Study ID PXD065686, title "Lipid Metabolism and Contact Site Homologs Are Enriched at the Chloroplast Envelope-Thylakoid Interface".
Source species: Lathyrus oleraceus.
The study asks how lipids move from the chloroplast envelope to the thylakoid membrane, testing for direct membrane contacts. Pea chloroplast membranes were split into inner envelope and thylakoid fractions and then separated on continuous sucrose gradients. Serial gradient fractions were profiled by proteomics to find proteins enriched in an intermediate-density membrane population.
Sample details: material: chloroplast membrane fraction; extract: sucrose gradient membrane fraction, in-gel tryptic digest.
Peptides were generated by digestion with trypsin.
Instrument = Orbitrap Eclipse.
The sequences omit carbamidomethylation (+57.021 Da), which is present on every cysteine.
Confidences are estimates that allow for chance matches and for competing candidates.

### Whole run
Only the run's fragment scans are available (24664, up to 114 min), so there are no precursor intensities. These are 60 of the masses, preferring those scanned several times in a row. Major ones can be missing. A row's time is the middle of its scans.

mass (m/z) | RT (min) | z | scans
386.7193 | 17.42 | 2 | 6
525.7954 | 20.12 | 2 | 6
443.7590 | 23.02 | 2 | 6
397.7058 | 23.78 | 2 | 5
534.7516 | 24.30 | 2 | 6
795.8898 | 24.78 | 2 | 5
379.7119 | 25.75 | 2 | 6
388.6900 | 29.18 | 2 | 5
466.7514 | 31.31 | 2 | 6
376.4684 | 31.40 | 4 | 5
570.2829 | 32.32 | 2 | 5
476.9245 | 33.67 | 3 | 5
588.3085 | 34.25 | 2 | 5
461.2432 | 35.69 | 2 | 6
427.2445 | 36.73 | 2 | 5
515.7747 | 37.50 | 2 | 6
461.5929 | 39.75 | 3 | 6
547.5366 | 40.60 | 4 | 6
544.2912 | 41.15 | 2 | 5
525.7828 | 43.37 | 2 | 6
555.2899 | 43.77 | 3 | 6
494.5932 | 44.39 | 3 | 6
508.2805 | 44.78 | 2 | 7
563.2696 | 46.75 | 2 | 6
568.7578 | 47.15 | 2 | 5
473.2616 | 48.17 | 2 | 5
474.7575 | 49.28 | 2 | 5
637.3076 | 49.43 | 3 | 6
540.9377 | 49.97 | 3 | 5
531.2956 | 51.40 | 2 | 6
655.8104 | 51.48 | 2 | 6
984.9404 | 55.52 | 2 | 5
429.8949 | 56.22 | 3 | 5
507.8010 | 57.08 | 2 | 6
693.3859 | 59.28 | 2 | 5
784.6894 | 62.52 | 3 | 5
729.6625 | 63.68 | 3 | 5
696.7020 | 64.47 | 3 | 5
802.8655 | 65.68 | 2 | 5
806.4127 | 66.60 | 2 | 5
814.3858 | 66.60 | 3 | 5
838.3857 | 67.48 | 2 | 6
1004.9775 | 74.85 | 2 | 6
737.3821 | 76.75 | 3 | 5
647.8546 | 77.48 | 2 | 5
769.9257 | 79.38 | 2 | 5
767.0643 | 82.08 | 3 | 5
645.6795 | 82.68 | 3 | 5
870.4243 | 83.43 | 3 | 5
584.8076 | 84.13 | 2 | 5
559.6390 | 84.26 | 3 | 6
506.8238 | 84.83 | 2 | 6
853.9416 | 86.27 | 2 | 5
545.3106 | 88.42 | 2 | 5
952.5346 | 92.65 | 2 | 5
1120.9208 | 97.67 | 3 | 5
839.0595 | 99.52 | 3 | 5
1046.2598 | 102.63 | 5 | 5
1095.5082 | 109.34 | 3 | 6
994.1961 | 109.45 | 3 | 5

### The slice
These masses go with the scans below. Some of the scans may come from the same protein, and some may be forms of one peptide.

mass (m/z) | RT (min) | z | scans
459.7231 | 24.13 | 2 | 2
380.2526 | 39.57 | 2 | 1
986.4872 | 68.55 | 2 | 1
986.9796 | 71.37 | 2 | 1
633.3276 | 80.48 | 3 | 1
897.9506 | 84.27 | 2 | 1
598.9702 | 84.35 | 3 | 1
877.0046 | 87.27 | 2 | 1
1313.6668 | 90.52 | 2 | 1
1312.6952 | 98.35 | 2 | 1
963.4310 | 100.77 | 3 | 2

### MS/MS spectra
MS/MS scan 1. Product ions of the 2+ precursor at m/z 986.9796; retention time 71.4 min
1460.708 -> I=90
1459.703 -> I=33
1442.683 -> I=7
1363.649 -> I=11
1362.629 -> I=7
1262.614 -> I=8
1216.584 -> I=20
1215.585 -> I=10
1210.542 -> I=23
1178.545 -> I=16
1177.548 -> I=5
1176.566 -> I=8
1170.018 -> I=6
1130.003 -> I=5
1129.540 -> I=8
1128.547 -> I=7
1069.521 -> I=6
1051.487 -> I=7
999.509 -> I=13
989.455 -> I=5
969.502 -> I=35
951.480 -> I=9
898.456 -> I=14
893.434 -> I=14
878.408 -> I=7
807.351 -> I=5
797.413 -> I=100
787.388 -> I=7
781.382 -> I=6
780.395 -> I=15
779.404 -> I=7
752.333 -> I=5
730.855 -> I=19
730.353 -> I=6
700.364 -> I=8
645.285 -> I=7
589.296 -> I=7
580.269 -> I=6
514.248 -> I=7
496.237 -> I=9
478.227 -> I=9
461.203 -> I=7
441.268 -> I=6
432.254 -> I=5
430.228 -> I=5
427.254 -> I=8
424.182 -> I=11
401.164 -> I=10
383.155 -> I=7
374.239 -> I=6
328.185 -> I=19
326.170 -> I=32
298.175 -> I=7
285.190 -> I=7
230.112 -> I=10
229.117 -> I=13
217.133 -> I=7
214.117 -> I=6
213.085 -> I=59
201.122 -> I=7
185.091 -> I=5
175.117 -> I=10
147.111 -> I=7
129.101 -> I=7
Marked peaks: 129.101 -> y1-H2O, 147.111 -> y1, 326.170 -> internal PDL, 374.239 -> y3, 383.155 -> b4-H2O, 401.164 -> b4, 424.182 -> internal PPNN(deam), 461.203 -> internal PFSE, 496.237 -> b5-H2O, 514.248 -> b5, 700.364 -> y6, 730.353 -> y13^2+, 780.395 -> y7-NH3, 797.413 -> y7, 898.456 -> y8, 999.509 -> y9, 1128.547 -> y10, 1215.585 -> y11, 1362.629 -> y12, 1442.683 -> y13-NH3, 1459.703 -> y13
Peptide: STPDLPFSETTPPNN(deam)NIK
How sure: moderate, 65%
Other candidates: STPDLPFSETTPPN(deam)NNIK (very low, 30%)
Protein: Smr domain-containing protein (KIW84_042401, A0A9D4XCW5)

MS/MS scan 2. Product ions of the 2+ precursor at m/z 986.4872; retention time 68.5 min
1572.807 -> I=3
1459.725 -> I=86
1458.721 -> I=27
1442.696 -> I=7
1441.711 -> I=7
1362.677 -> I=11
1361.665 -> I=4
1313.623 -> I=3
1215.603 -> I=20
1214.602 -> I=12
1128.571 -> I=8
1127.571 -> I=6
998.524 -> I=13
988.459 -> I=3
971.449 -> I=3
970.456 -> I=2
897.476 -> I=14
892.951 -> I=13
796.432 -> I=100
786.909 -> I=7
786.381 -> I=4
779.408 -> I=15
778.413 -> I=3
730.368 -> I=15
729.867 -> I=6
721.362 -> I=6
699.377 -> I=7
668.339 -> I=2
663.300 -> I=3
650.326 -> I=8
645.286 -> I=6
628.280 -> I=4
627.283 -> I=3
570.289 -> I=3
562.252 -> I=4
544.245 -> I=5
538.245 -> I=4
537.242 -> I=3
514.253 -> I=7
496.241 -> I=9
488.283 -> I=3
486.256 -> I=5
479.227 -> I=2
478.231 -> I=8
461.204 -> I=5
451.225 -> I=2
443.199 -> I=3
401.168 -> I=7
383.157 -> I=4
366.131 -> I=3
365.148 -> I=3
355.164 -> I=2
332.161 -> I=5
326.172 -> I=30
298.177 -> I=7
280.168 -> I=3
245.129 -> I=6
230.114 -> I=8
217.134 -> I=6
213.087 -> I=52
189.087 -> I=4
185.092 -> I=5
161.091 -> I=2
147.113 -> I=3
Marked peaks: 147.113 -> y1, 161.091 -> a2, 189.087 -> b2, 326.172 -> internal PDL, 332.161 -> internal PFS, 383.157 -> b4-H2O, 401.168 -> b4, 461.204 -> internal PFSE, 486.256 -> a5, 488.283 -> y4, 496.241 -> b5-H2O, 514.253 -> b5, 537.242 -> internal PPNNN, 562.252 -> internal PFSET, 570.289 -> internal PDLPF, 650.326 -> internal PPNNNI, 663.300 -> internal PFSETT, 699.377 -> y6, 721.362 -> y13-NH3^2+, 729.867 -> y13^2+, 779.408 -> y7-NH3, 796.432 -> y7, 897.476 -> y8, 998.524 -> y9, 1127.571 -> y10, 1128.571 -> y10 M+1, 1214.602 -> y11, 1361.665 -> y12, 1441.711 -> y13-NH3, 1458.721 -> y13
Peptide: STPDLPFSETTPPNNNIK
How sure: very high, 99%
Protein: Smr domain-containing protein (KIW84_042401, A0A9D4XCW5)

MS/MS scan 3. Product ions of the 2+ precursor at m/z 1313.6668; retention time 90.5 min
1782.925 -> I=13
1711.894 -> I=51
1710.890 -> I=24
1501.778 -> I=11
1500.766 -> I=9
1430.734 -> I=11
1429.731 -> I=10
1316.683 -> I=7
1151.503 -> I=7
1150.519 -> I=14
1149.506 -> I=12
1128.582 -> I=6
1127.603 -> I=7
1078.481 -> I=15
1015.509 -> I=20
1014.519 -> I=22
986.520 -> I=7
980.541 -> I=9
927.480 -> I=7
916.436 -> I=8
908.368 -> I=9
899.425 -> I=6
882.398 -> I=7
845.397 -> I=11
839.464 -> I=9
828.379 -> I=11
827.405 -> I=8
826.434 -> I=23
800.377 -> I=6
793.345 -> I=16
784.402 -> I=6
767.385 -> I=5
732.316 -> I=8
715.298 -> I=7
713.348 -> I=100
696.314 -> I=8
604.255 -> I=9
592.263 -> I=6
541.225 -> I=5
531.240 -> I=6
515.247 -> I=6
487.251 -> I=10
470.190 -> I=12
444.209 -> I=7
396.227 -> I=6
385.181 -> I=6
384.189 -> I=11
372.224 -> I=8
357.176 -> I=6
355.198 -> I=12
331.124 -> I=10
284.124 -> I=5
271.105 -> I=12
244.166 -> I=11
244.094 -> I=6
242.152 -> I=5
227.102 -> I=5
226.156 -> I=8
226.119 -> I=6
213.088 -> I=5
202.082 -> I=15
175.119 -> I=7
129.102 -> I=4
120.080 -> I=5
Marked peaks: 129.102 -> y1-H2O, 202.082 -> b2, 226.119 -> internal QP, 226.156 -> y2-H2O, 227.102 -> internal PE, 242.152 -> internal QL, 244.094 -> internal DQ, 244.166 -> y2, 271.105 -> b3-H2O, 331.124 -> internal SDQ, 355.198 -> y3-NH3, 357.176 -> internal DQL, 372.224 -> y3, 384.189 -> b4-H2O, 396.227 -> internal PLAN, 444.209 -> internal LSDQ, 470.190 -> internal PEDQ, 487.251 -> y4, 604.255 -> b6, 696.314 -> y6-NH3, 713.348 -> y6, 715.298 -> b7-NH3, 732.316 -> b7, 826.434 -> y7, 828.379 -> b8-NH3, 845.397 -> b8, 899.425 -> b9-NH3, 916.436 -> b9, 927.480 -> y8, 1014.519 -> y9, 1127.603 -> y10, 1429.731 -> y13, 1430.734 -> y13 M+1, 1500.766 -> y14, 1501.778 -> y14 M+1, 1710.890 -> y16
Peptide: NSSLSDQLAPLANSTLSTLPEDQPK
How sure: very high, 99%
Protein: a variant or close relative of Smr domain-containing protein (KIW84_042401, A0A9D4XCW5)

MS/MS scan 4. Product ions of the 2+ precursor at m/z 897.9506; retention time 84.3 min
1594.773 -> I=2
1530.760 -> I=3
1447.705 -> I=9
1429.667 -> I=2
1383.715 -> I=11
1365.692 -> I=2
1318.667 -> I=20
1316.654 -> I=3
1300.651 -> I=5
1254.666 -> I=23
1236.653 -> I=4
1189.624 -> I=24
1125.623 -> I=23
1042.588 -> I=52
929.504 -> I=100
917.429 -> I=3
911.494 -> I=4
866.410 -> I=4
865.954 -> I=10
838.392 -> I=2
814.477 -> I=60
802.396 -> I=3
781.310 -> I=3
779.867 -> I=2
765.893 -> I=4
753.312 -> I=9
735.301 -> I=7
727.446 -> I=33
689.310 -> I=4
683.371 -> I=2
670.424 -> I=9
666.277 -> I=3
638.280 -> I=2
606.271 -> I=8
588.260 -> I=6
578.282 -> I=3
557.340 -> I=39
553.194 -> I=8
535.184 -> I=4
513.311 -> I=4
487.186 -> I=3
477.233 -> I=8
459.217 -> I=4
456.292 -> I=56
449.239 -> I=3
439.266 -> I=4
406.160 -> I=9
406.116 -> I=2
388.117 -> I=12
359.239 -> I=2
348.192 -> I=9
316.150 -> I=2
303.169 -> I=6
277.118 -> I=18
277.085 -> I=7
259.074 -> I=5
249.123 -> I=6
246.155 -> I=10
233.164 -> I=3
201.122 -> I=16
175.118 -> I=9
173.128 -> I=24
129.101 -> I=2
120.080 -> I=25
Marked peaks: 120.080 -> imm. F, 173.128 -> a2, 175.118 -> y1, 201.122 -> b2, 246.155 -> y2, 249.123 -> internal FE-CO, 259.074 -> internal EM(ox)-H2O, 277.085 -> internal EM(ox), 277.118 -> internal FE, 316.150 -> internal IDS, 348.192 -> b3, 359.239 -> y3, 406.160 -> internal FEE, 439.266 -> y4-NH3, 449.239 -> a4, 456.292 -> y4, 477.233 -> b4, 553.194 -> internal FEEM(ox), 557.340 -> y5, 578.282 -> a5, 588.260 -> b5-H2O, 606.271 -> b5, 670.424 -> y6, 689.310 -> b6-CH4SO, 727.446 -> y7, 735.301 -> b6-H2O, 753.312 -> b6, 802.396 -> b7-CH4SO, 814.477 -> y8, 865.954 -> parent-CH4SO^2+, 911.494 -> y9-H2O, 917.429 -> b8-CH4SO, 929.504 -> y9, 1042.588 -> y10, 1125.623 -> y11-CH4SO, 1189.624 -> y11, 1254.666 -> y12-CH4SO, 1300.651 -> y12-H2O, 1318.667 -> y12, 1383.715 -> y13-CH4SO, 1447.705 -> y13, 1594.773 -> y14
Peptide: SLFEEM(ox)IDSGITPIAR
How sure: very high, 99%
Protein: a variant or close relative of Smr domain-containing protein (KIW84_042401, A0A9D4XCW5)

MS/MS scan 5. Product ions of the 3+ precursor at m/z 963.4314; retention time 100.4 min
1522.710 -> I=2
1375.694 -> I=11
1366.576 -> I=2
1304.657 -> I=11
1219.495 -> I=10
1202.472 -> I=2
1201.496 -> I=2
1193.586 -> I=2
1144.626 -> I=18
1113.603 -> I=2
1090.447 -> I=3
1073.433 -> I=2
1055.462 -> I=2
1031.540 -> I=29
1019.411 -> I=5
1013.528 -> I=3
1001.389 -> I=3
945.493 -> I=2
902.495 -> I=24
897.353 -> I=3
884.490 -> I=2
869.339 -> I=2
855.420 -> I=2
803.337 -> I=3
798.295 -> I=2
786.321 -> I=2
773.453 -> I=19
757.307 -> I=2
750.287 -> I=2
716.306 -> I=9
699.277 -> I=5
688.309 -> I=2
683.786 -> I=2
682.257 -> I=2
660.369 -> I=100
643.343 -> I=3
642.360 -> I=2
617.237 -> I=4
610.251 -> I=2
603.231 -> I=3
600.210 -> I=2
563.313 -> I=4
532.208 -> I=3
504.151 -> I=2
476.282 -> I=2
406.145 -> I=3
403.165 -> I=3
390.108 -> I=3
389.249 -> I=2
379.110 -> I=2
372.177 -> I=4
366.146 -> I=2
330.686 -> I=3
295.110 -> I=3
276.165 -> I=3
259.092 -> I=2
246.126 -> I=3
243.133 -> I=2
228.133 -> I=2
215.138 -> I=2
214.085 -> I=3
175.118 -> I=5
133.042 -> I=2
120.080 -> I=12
Marked peaks: 120.080 -> imm. F, 133.042 -> imm. C(cam), 175.118 -> y1, 215.138 -> internal LT, 228.133 -> b2, 243.133 -> internal LE, 259.092 -> internal EE, 276.165 -> y2, 295.110 -> internal FM(ox), 330.686 -> y6^2+, 366.146 -> internal FM(ox)A, 372.177 -> internal LEE, 379.110 -> internal M(ox)AC, 389.249 -> y3, 390.108 -> internal NCD, 403.165 -> internal CLE, 476.282 -> y4, 504.151 -> internal NNCD, 532.208 -> internal CLEE, 563.313 -> y5, 600.210 -> b5-NH3, 617.237 -> b5, 642.360 -> y6-H2O, 643.343 -> y6-NH3, 660.369 -> y6, 688.309 -> a6, 699.277 -> b6-NH3, 716.306 -> b6, 773.453 -> y7, 786.321 -> b7-NH3, 803.337 -> b7, 884.490 -> y8-H2O, 902.495 -> y8, 1001.389 -> b9-H2O, 1013.528 -> y9-H2O, 1019.411 -> b9, 1031.540 -> y9, 1073.433 -> b10-NH3, 1090.447 -> b10, 1144.626 -> y10, 1201.496 -> b11-H2O, 1202.472 -> b11-NH3, 1219.495 -> b11, 1304.657 -> y11, 1366.576 -> b12, 1375.694 -> y12, 1522.710 -> y13
Peptide: LNNCDVSSEAEFM(ox)ACLEEIPSSLTR
How sure: very high, 99%
Protein: Smr domain-containing protein (KIW84_042401, A0A9D4XCW5)

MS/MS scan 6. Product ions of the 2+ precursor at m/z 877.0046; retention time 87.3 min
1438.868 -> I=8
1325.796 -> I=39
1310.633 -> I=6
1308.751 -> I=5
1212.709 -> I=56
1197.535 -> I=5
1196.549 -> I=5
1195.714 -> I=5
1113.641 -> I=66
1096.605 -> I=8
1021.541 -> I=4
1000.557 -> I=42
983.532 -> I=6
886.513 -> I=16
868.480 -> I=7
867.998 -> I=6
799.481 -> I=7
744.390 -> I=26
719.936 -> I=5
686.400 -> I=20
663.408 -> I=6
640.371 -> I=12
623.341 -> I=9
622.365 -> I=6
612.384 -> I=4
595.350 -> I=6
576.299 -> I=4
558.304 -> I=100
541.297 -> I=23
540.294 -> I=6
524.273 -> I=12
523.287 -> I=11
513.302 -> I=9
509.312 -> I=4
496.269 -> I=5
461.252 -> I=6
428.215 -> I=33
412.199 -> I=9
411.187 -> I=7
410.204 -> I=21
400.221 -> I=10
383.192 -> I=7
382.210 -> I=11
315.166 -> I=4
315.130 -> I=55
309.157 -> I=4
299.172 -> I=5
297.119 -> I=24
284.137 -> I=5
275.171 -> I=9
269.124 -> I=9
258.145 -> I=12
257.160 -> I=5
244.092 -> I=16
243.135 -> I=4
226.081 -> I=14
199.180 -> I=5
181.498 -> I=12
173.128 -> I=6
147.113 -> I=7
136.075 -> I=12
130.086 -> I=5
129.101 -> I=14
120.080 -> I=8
Marked peaks: 129.101 -> y1-H2O, 130.086 -> y1-NH3, 147.113 -> y1, 226.081 -> b2-H2O, 244.092 -> b2, 257.160 -> y2-H2O, 258.145 -> y2-NH3, 275.171 -> y2, 284.137 -> internal PW, 297.119 -> b3-H2O, 299.172 -> internal NAL, 315.130 -> b3, 315.166 -> internal LNS, 400.221 -> a4, 410.204 -> b4-H2O, 411.187 -> b4-NH3, 412.199 -> internal PWQ, 428.215 -> b4, 461.252 -> y3, 513.302 -> a5, 523.287 -> b5-H2O, 524.273 -> b5-NH3, 540.294 -> y4-H2O, 541.297 -> b5, 558.304 -> y4, 623.341 -> b6-NH3, 640.371 -> b6, 663.408 -> y11^2+, 686.400 -> y5, 719.936 -> y12^2+, 799.481 -> y6, 867.998 -> parent-H2O^2+, 868.480 -> parent-NH3^2+, 886.513 -> y7, 983.532 -> y8-NH3, 1000.557 -> y8, 1096.605 -> y9-NH3, 1113.641 -> y9, 1195.714 -> b11, 1212.709 -> y10, 1325.796 -> y11, 1438.868 -> y12
Peptide: ENALLVLNSLKPWQK
How sure: very high, 99%
Protein: Smr domain-containing protein (KIW84_042401, A0A9D4XCW5)

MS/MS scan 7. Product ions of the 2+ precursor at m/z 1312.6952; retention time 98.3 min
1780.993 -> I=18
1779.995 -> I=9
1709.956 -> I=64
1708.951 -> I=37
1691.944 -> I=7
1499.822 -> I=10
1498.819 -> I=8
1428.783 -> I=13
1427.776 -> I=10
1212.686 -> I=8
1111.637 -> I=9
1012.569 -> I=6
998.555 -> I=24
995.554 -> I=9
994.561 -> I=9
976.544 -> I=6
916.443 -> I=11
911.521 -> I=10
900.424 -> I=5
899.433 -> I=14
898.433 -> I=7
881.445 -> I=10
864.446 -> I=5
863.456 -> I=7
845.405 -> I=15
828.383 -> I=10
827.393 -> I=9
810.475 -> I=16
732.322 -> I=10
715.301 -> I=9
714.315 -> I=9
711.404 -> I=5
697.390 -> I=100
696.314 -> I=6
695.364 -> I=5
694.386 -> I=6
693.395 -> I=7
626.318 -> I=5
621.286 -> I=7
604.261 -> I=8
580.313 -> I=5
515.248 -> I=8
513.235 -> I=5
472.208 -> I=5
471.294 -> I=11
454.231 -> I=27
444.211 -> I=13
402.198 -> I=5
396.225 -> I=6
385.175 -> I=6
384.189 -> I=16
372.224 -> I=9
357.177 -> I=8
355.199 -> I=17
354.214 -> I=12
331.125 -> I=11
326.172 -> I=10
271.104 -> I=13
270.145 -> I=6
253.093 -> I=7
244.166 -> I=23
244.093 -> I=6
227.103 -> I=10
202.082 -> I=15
Marked peaks: 202.082 -> b2, 227.103 -> internal PE, 244.093 -> internal DQ, 244.166 -> y2, 271.104 -> b3-H2O, 326.172 -> internal PEV, 331.125 -> internal SDQ, 354.214 -> y3-H2O, 355.199 -> y3-NH3, 357.177 -> internal DQL, 372.224 -> y3, 384.189 -> b4-H2O, 385.175 -> b4-NH3, 396.225 -> internal PLAN, 402.198 -> b4, 444.211 -> internal LSDQ, 454.231 -> internal PEVQ, 471.294 -> y4, 472.208 -> b5-NH3, 604.261 -> b6, 697.390 -> y6, 714.315 -> b7-H2O, 715.301 -> b7-NH3, 732.322 -> b7, 810.475 -> y7, 827.393 -> b8-H2O, 828.383 -> b8-NH3, 845.405 -> b8, 898.433 -> b9-H2O, 911.521 -> y8, 916.443 -> b9, 998.555 -> y9, 1111.637 -> y10, 1212.686 -> y11, 1427.776 -> y13, 1428.783 -> y13 M+1, 1498.819 -> y14, 1499.822 -> y14 M+1, 1691.944 -> y16-NH3, 1708.951 -> y16, 1709.956 -> y16 M+1, 1779.995 -> y17, 1780.993 -> y17 M+1
Peptide: NSSLSDQLAPLANTTLSTLPEVQPK
How sure: very high, 99%
Protein: Smr domain-containing protein (KIW84_042401, A0A9D4XCW5)

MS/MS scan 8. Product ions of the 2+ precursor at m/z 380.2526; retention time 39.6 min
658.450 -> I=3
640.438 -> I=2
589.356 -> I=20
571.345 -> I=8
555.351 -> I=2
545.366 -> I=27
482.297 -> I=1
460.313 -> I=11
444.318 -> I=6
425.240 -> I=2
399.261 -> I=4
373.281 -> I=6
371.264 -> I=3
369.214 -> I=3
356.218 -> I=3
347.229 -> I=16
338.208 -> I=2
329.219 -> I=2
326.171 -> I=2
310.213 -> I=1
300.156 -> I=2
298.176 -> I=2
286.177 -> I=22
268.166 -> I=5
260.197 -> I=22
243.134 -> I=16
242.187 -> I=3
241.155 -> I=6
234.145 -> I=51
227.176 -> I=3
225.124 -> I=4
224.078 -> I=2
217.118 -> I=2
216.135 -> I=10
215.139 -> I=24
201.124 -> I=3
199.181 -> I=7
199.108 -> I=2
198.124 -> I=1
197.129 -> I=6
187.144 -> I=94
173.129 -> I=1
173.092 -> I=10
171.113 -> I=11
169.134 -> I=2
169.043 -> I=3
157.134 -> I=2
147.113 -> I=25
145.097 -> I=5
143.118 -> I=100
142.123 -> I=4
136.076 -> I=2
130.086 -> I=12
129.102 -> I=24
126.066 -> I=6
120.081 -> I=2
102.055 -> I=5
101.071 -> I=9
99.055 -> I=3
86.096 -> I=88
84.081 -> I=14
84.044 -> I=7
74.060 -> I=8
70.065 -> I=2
Marked peaks: 74.060 -> a1, 84.081 -> imm. K-NH3, 86.096 -> imm. L/I, 129.102 -> y1-H2O, 130.086 -> y1-NH3, 145.097 -> internal TA-CO, 147.113 -> y1, 173.092 -> internal TA, 187.144 -> a2, 197.129 -> b2-H2O, 199.181 -> internal II-CO, 215.139 -> b2, 227.176 -> internal II, 242.187 -> y2-H2O, 260.197 -> y2, 268.166 -> internal LTA-H2O, 286.177 -> internal LTA, 298.176 -> b3-H2O, 369.214 -> b4-H2O, 373.281 -> y3, 399.261 -> internal LTAI, 444.318 -> y4, 482.297 -> b5-H2O, 545.366 -> y5, 640.438 -> y6-H2O, 658.450 -> y6
Peptide: TLTAIIK
How sure: high, 95%
Protein: a variant or close relative of Smr domain-containing protein (KIW84_042401, A0A9D4XCW5)

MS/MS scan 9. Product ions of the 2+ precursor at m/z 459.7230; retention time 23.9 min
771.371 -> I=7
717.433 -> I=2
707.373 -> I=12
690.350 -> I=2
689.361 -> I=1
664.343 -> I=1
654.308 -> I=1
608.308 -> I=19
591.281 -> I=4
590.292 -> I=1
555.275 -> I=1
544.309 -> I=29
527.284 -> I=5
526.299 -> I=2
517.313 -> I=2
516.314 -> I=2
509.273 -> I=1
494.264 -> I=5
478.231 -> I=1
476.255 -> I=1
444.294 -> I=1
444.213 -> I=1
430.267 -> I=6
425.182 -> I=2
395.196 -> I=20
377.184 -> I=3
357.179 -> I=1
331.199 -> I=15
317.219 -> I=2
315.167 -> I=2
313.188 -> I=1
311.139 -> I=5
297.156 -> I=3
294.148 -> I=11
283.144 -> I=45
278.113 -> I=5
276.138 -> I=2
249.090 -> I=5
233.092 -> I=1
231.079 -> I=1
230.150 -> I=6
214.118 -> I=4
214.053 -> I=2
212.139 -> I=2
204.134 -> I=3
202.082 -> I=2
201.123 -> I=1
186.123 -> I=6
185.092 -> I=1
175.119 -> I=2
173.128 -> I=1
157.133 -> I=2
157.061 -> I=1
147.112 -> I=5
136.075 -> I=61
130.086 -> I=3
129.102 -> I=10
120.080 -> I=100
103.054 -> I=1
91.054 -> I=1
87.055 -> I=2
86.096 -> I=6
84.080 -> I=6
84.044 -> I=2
Marked peaks: 84.080 -> imm. K-NH3, 87.055 -> imm. N, 120.080 -> imm. F, 129.102 -> y1-H2O, 130.086 -> y1-NH3, 136.075 -> imm. Y, 147.112 -> y1, 173.128 -> internal VT-CO, 186.123 -> internal NV-CO, 201.123 -> internal VT, 214.118 -> internal NV, 230.150 -> y2-CH4SO, 231.079 -> internal TM(ox)-H2O, 249.090 -> internal TM(ox), 276.138 -> y2-H2O, 278.113 -> internal YN, 283.144 -> a2, 294.148 -> y2, 297.156 -> internal NVT-H2O, 311.139 -> b2, 315.167 -> internal NVT, 331.199 -> y3-CH4SO, 377.184 -> y3-H2O, 395.196 -> y3, 425.182 -> b3, 430.267 -> y4-CH4SO, 476.255 -> y4-H2O, 478.231 -> internal YNVT, 494.264 -> y4, 544.309 -> y5-CH4SO, 590.292 -> y5-H2O, 591.281 -> y5-NH3, 608.308 -> y5, 707.373 -> y6-CH4SO, 771.371 -> y6
Peptide: FYNVTM(ox)K
How sure: very high, 99%
Protein: Smr domain-containing protein (KIW84_042401, A0A9D4XCW5)

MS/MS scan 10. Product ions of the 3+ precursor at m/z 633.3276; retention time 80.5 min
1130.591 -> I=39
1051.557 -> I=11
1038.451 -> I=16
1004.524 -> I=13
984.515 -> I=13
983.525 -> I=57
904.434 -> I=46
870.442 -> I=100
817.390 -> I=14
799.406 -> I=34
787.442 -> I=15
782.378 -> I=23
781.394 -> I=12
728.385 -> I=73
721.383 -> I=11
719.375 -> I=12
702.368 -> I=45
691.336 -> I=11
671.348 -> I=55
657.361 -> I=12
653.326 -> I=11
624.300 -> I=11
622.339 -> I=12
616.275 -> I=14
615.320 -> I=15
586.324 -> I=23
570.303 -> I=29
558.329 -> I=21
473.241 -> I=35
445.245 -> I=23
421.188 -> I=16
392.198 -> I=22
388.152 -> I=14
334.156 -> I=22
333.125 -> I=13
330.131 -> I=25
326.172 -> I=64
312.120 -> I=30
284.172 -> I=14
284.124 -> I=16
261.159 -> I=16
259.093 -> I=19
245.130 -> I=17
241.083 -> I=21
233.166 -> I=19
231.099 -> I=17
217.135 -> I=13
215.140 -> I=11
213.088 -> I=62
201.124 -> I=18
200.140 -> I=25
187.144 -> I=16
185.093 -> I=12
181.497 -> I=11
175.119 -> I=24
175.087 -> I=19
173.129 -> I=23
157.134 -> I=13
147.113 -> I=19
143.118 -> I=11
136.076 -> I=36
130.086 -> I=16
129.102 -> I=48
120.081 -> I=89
Marked peaks: 120.081 -> imm. F, 129.102 -> y1-H2O, 130.086 -> y1-NH3, 147.113 -> y1, 185.093 -> internal PD-CO, 213.088 -> internal PD, 231.099 -> a2, 233.166 -> internal LF-CO, 241.083 -> b2-H2O, 259.093 -> b2, 261.159 -> internal LF, 284.172 -> y2, 312.120 -> b3-H2O, 326.172 -> internal LPD, 330.131 -> b3, 473.241 -> internal PDLF, 570.303 -> y6, 586.324 -> internal PDLFL, 622.339 -> y12^2+, 657.361 -> internal PDLFLA, 671.348 -> y7, 719.375 -> y14-H2O^2+, 728.385 -> y14^2+, 781.394 -> y8-H2O, 782.378 -> y8-NH3, 799.406 -> y8, 870.442 -> y9, 983.525 -> y10, 1130.591 -> y11
Peptide: EEALPDLFLAQTGTGAHK
How sure: very high, 99%
Protein: a variant or close relative of Smr domain-containing protein (KIW84_042401, A0A9D4XCW5)

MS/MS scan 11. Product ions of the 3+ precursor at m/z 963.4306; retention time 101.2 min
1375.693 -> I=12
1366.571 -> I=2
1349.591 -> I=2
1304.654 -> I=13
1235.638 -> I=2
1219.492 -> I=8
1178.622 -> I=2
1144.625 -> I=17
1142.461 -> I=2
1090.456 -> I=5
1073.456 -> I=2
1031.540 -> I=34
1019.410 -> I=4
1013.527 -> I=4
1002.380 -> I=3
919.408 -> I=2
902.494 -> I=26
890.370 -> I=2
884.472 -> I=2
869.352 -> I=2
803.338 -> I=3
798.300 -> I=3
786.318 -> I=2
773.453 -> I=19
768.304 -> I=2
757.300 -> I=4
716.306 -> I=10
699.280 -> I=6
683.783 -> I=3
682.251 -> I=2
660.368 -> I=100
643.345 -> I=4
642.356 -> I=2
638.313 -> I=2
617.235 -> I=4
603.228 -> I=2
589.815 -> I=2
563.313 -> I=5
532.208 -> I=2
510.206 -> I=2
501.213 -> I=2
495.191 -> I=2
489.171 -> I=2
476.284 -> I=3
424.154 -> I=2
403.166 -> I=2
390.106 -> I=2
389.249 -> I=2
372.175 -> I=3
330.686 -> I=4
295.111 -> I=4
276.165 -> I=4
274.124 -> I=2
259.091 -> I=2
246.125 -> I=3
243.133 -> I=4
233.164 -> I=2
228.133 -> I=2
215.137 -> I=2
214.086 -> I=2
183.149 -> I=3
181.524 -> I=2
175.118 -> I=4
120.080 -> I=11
Same precursor as scan 5. The peaks in common include that scan's y6, y6^2+, y7, y8, y9, y10, y11 and y12.
Marked peaks: 120.080 -> imm. F, 175.118 -> y1, 215.137 -> internal LT, 228.133 -> b2, 243.133 -> internal LE, 246.125 -> internal CL-CO, 259.091 -> internal EE, 274.124 -> internal CL, 276.165 -> y2, 295.111 -> internal FM(ox), 330.686 -> y6^2+, 372.175 -> internal LEE, 389.249 -> y3, 390.106 -> internal NCD, 403.166 -> internal CLE, 424.154 -> internal EFM(ox), 476.284 -> y4, 495.191 -> internal AEFM(ox), 532.208 -> internal CLEE, 563.313 -> y5, 617.235 -> b5, 642.356 -> y6-H2O, 643.345 -> y6-NH3, 660.368 -> y6, 699.280 -> b6-NH3, 716.306 -> b6, 773.453 -> y7, 786.318 -> b7-NH3, 803.338 -> b7, 890.370 -> b8, 902.494 -> y8, 1002.380 -> b9-NH3, 1013.527 -> y9-H2O, 1019.410 -> b9, 1031.540 -> y9, 1090.456 -> b10, 1144.625 -> y10, 1219.492 -> b11, 1304.654 -> y11, 1366.571 -> b12, 1375.693 -> y12
Peptide: LNNCDVSSEAEFM(ox)ACLEEIPSSLTR
How sure: very high, 99%
Protein: Smr domain-containing protein (KIW84_042401, A0A9D4XCW5)

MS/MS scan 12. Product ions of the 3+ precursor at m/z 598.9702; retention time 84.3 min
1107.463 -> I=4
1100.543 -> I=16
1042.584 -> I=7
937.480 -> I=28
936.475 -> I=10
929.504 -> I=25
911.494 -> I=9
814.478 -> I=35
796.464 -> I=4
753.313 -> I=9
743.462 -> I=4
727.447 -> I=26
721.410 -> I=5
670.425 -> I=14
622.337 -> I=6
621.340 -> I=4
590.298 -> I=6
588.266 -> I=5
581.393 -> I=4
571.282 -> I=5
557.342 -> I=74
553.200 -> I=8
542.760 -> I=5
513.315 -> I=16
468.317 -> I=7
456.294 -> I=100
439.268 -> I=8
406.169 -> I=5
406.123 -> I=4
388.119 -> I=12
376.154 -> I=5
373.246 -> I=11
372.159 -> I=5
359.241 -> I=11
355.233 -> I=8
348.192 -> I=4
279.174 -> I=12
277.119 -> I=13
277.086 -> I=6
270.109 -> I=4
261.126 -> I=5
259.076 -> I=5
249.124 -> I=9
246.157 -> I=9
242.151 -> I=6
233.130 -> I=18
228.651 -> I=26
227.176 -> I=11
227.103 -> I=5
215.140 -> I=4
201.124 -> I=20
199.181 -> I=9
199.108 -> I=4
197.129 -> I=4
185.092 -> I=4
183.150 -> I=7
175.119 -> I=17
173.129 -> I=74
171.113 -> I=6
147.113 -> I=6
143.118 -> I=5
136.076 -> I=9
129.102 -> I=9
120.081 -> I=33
The same neutral mass as scan 4, at another charge and at about the same time. The peaks in common include that scan's y3, y4, y5, y6, y7, y8, y9 and y10.
Marked peaks: 120.081 -> imm. F, 143.118 -> internal GI-CO, 171.113 -> internal GI, 173.129 -> a2, 175.119 -> y1, 197.129 -> internal IT-H2O, 199.108 -> internal TP, 201.124 -> b2, 215.140 -> internal IT, 228.651 -> y4^2+, 246.157 -> y2, 249.124 -> internal FE-CO, 259.076 -> internal EM(ox)-H2O, 261.126 -> internal M(ox)I, 277.086 -> internal EM(ox), 277.119 -> internal FE, 279.174 -> y5^2+, 348.192 -> b3, 359.241 -> y3, 376.154 -> internal M(ox)ID, 439.268 -> y4-NH3, 456.294 -> y4, 553.200 -> internal FEEM(ox), 557.342 -> y5, 588.266 -> b5-H2O, 670.425 -> y6, 727.447 -> y7, 753.313 -> b6, 796.464 -> y8-H2O, 814.478 -> y8, 911.494 -> y9-H2O, 929.504 -> y9, 1042.584 -> y10, 1107.463 -> b10-H2O
Peptide: SLFEEM(ox)IDSGITPIAR
How sure: very high, 99%
Protein: a variant or close relative of Smr domain-containing protein (KIW84_042401, A0A9D4XCW5)

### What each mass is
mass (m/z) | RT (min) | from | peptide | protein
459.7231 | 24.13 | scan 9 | FYNVTM(ox)K | Smr domain-containing protein (A0A9D4XCW5)
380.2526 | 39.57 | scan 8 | TLTAIIK | a variant or close relative of Smr domain-containing protein (A0A9D4XCW5)
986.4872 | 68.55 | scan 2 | STPDLPFSETTPPNNNIK | Smr domain-containing protein (A0A9D4XCW5)
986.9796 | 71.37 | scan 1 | STPDLPFSETTPPNN(deam)NIK (site uncertain) | Smr domain-containing protein (A0A9D4XCW5)
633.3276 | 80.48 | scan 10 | EEALPDLFLAQTGTGAHK | a variant or close relative of Smr domain-containing protein (A0A9D4XCW5)
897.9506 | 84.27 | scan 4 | SLFEEM(ox)IDSGITPIAR | a variant or close relative of Smr domain-containing protein (A0A9D4XCW5)
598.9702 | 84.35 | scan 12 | SLFEEM(ox)IDSGITPIAR | a variant or close relative of Smr domain-containing protein (A0A9D4XCW5)
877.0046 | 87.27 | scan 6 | ENALLVLNSLKPWQK | Smr domain-containing protein (A0A9D4XCW5)
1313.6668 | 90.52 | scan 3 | NSSLSDQLAPLANSTLSTLPEDQPK | a variant or close relative of Smr domain-containing protein (A0A9D4XCW5)
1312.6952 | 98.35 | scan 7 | NSSLSDQLAPLANTTLSTLPEVQPK | Smr domain-containing protein (A0A9D4XCW5)
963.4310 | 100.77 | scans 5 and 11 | LNNCDVSSEAEFM(ox)ACLEEIPSSLTR | Smr domain-containing protein (A0A9D4XCW5)

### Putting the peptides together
- Scans 1, 2, 3, 4, 5, 6, 7, 8, 9, 10, 11 and 12: 9 peptides of Smr domain-containing protein (KIW84_042401, A0A9D4XCW5) or of its close relatives.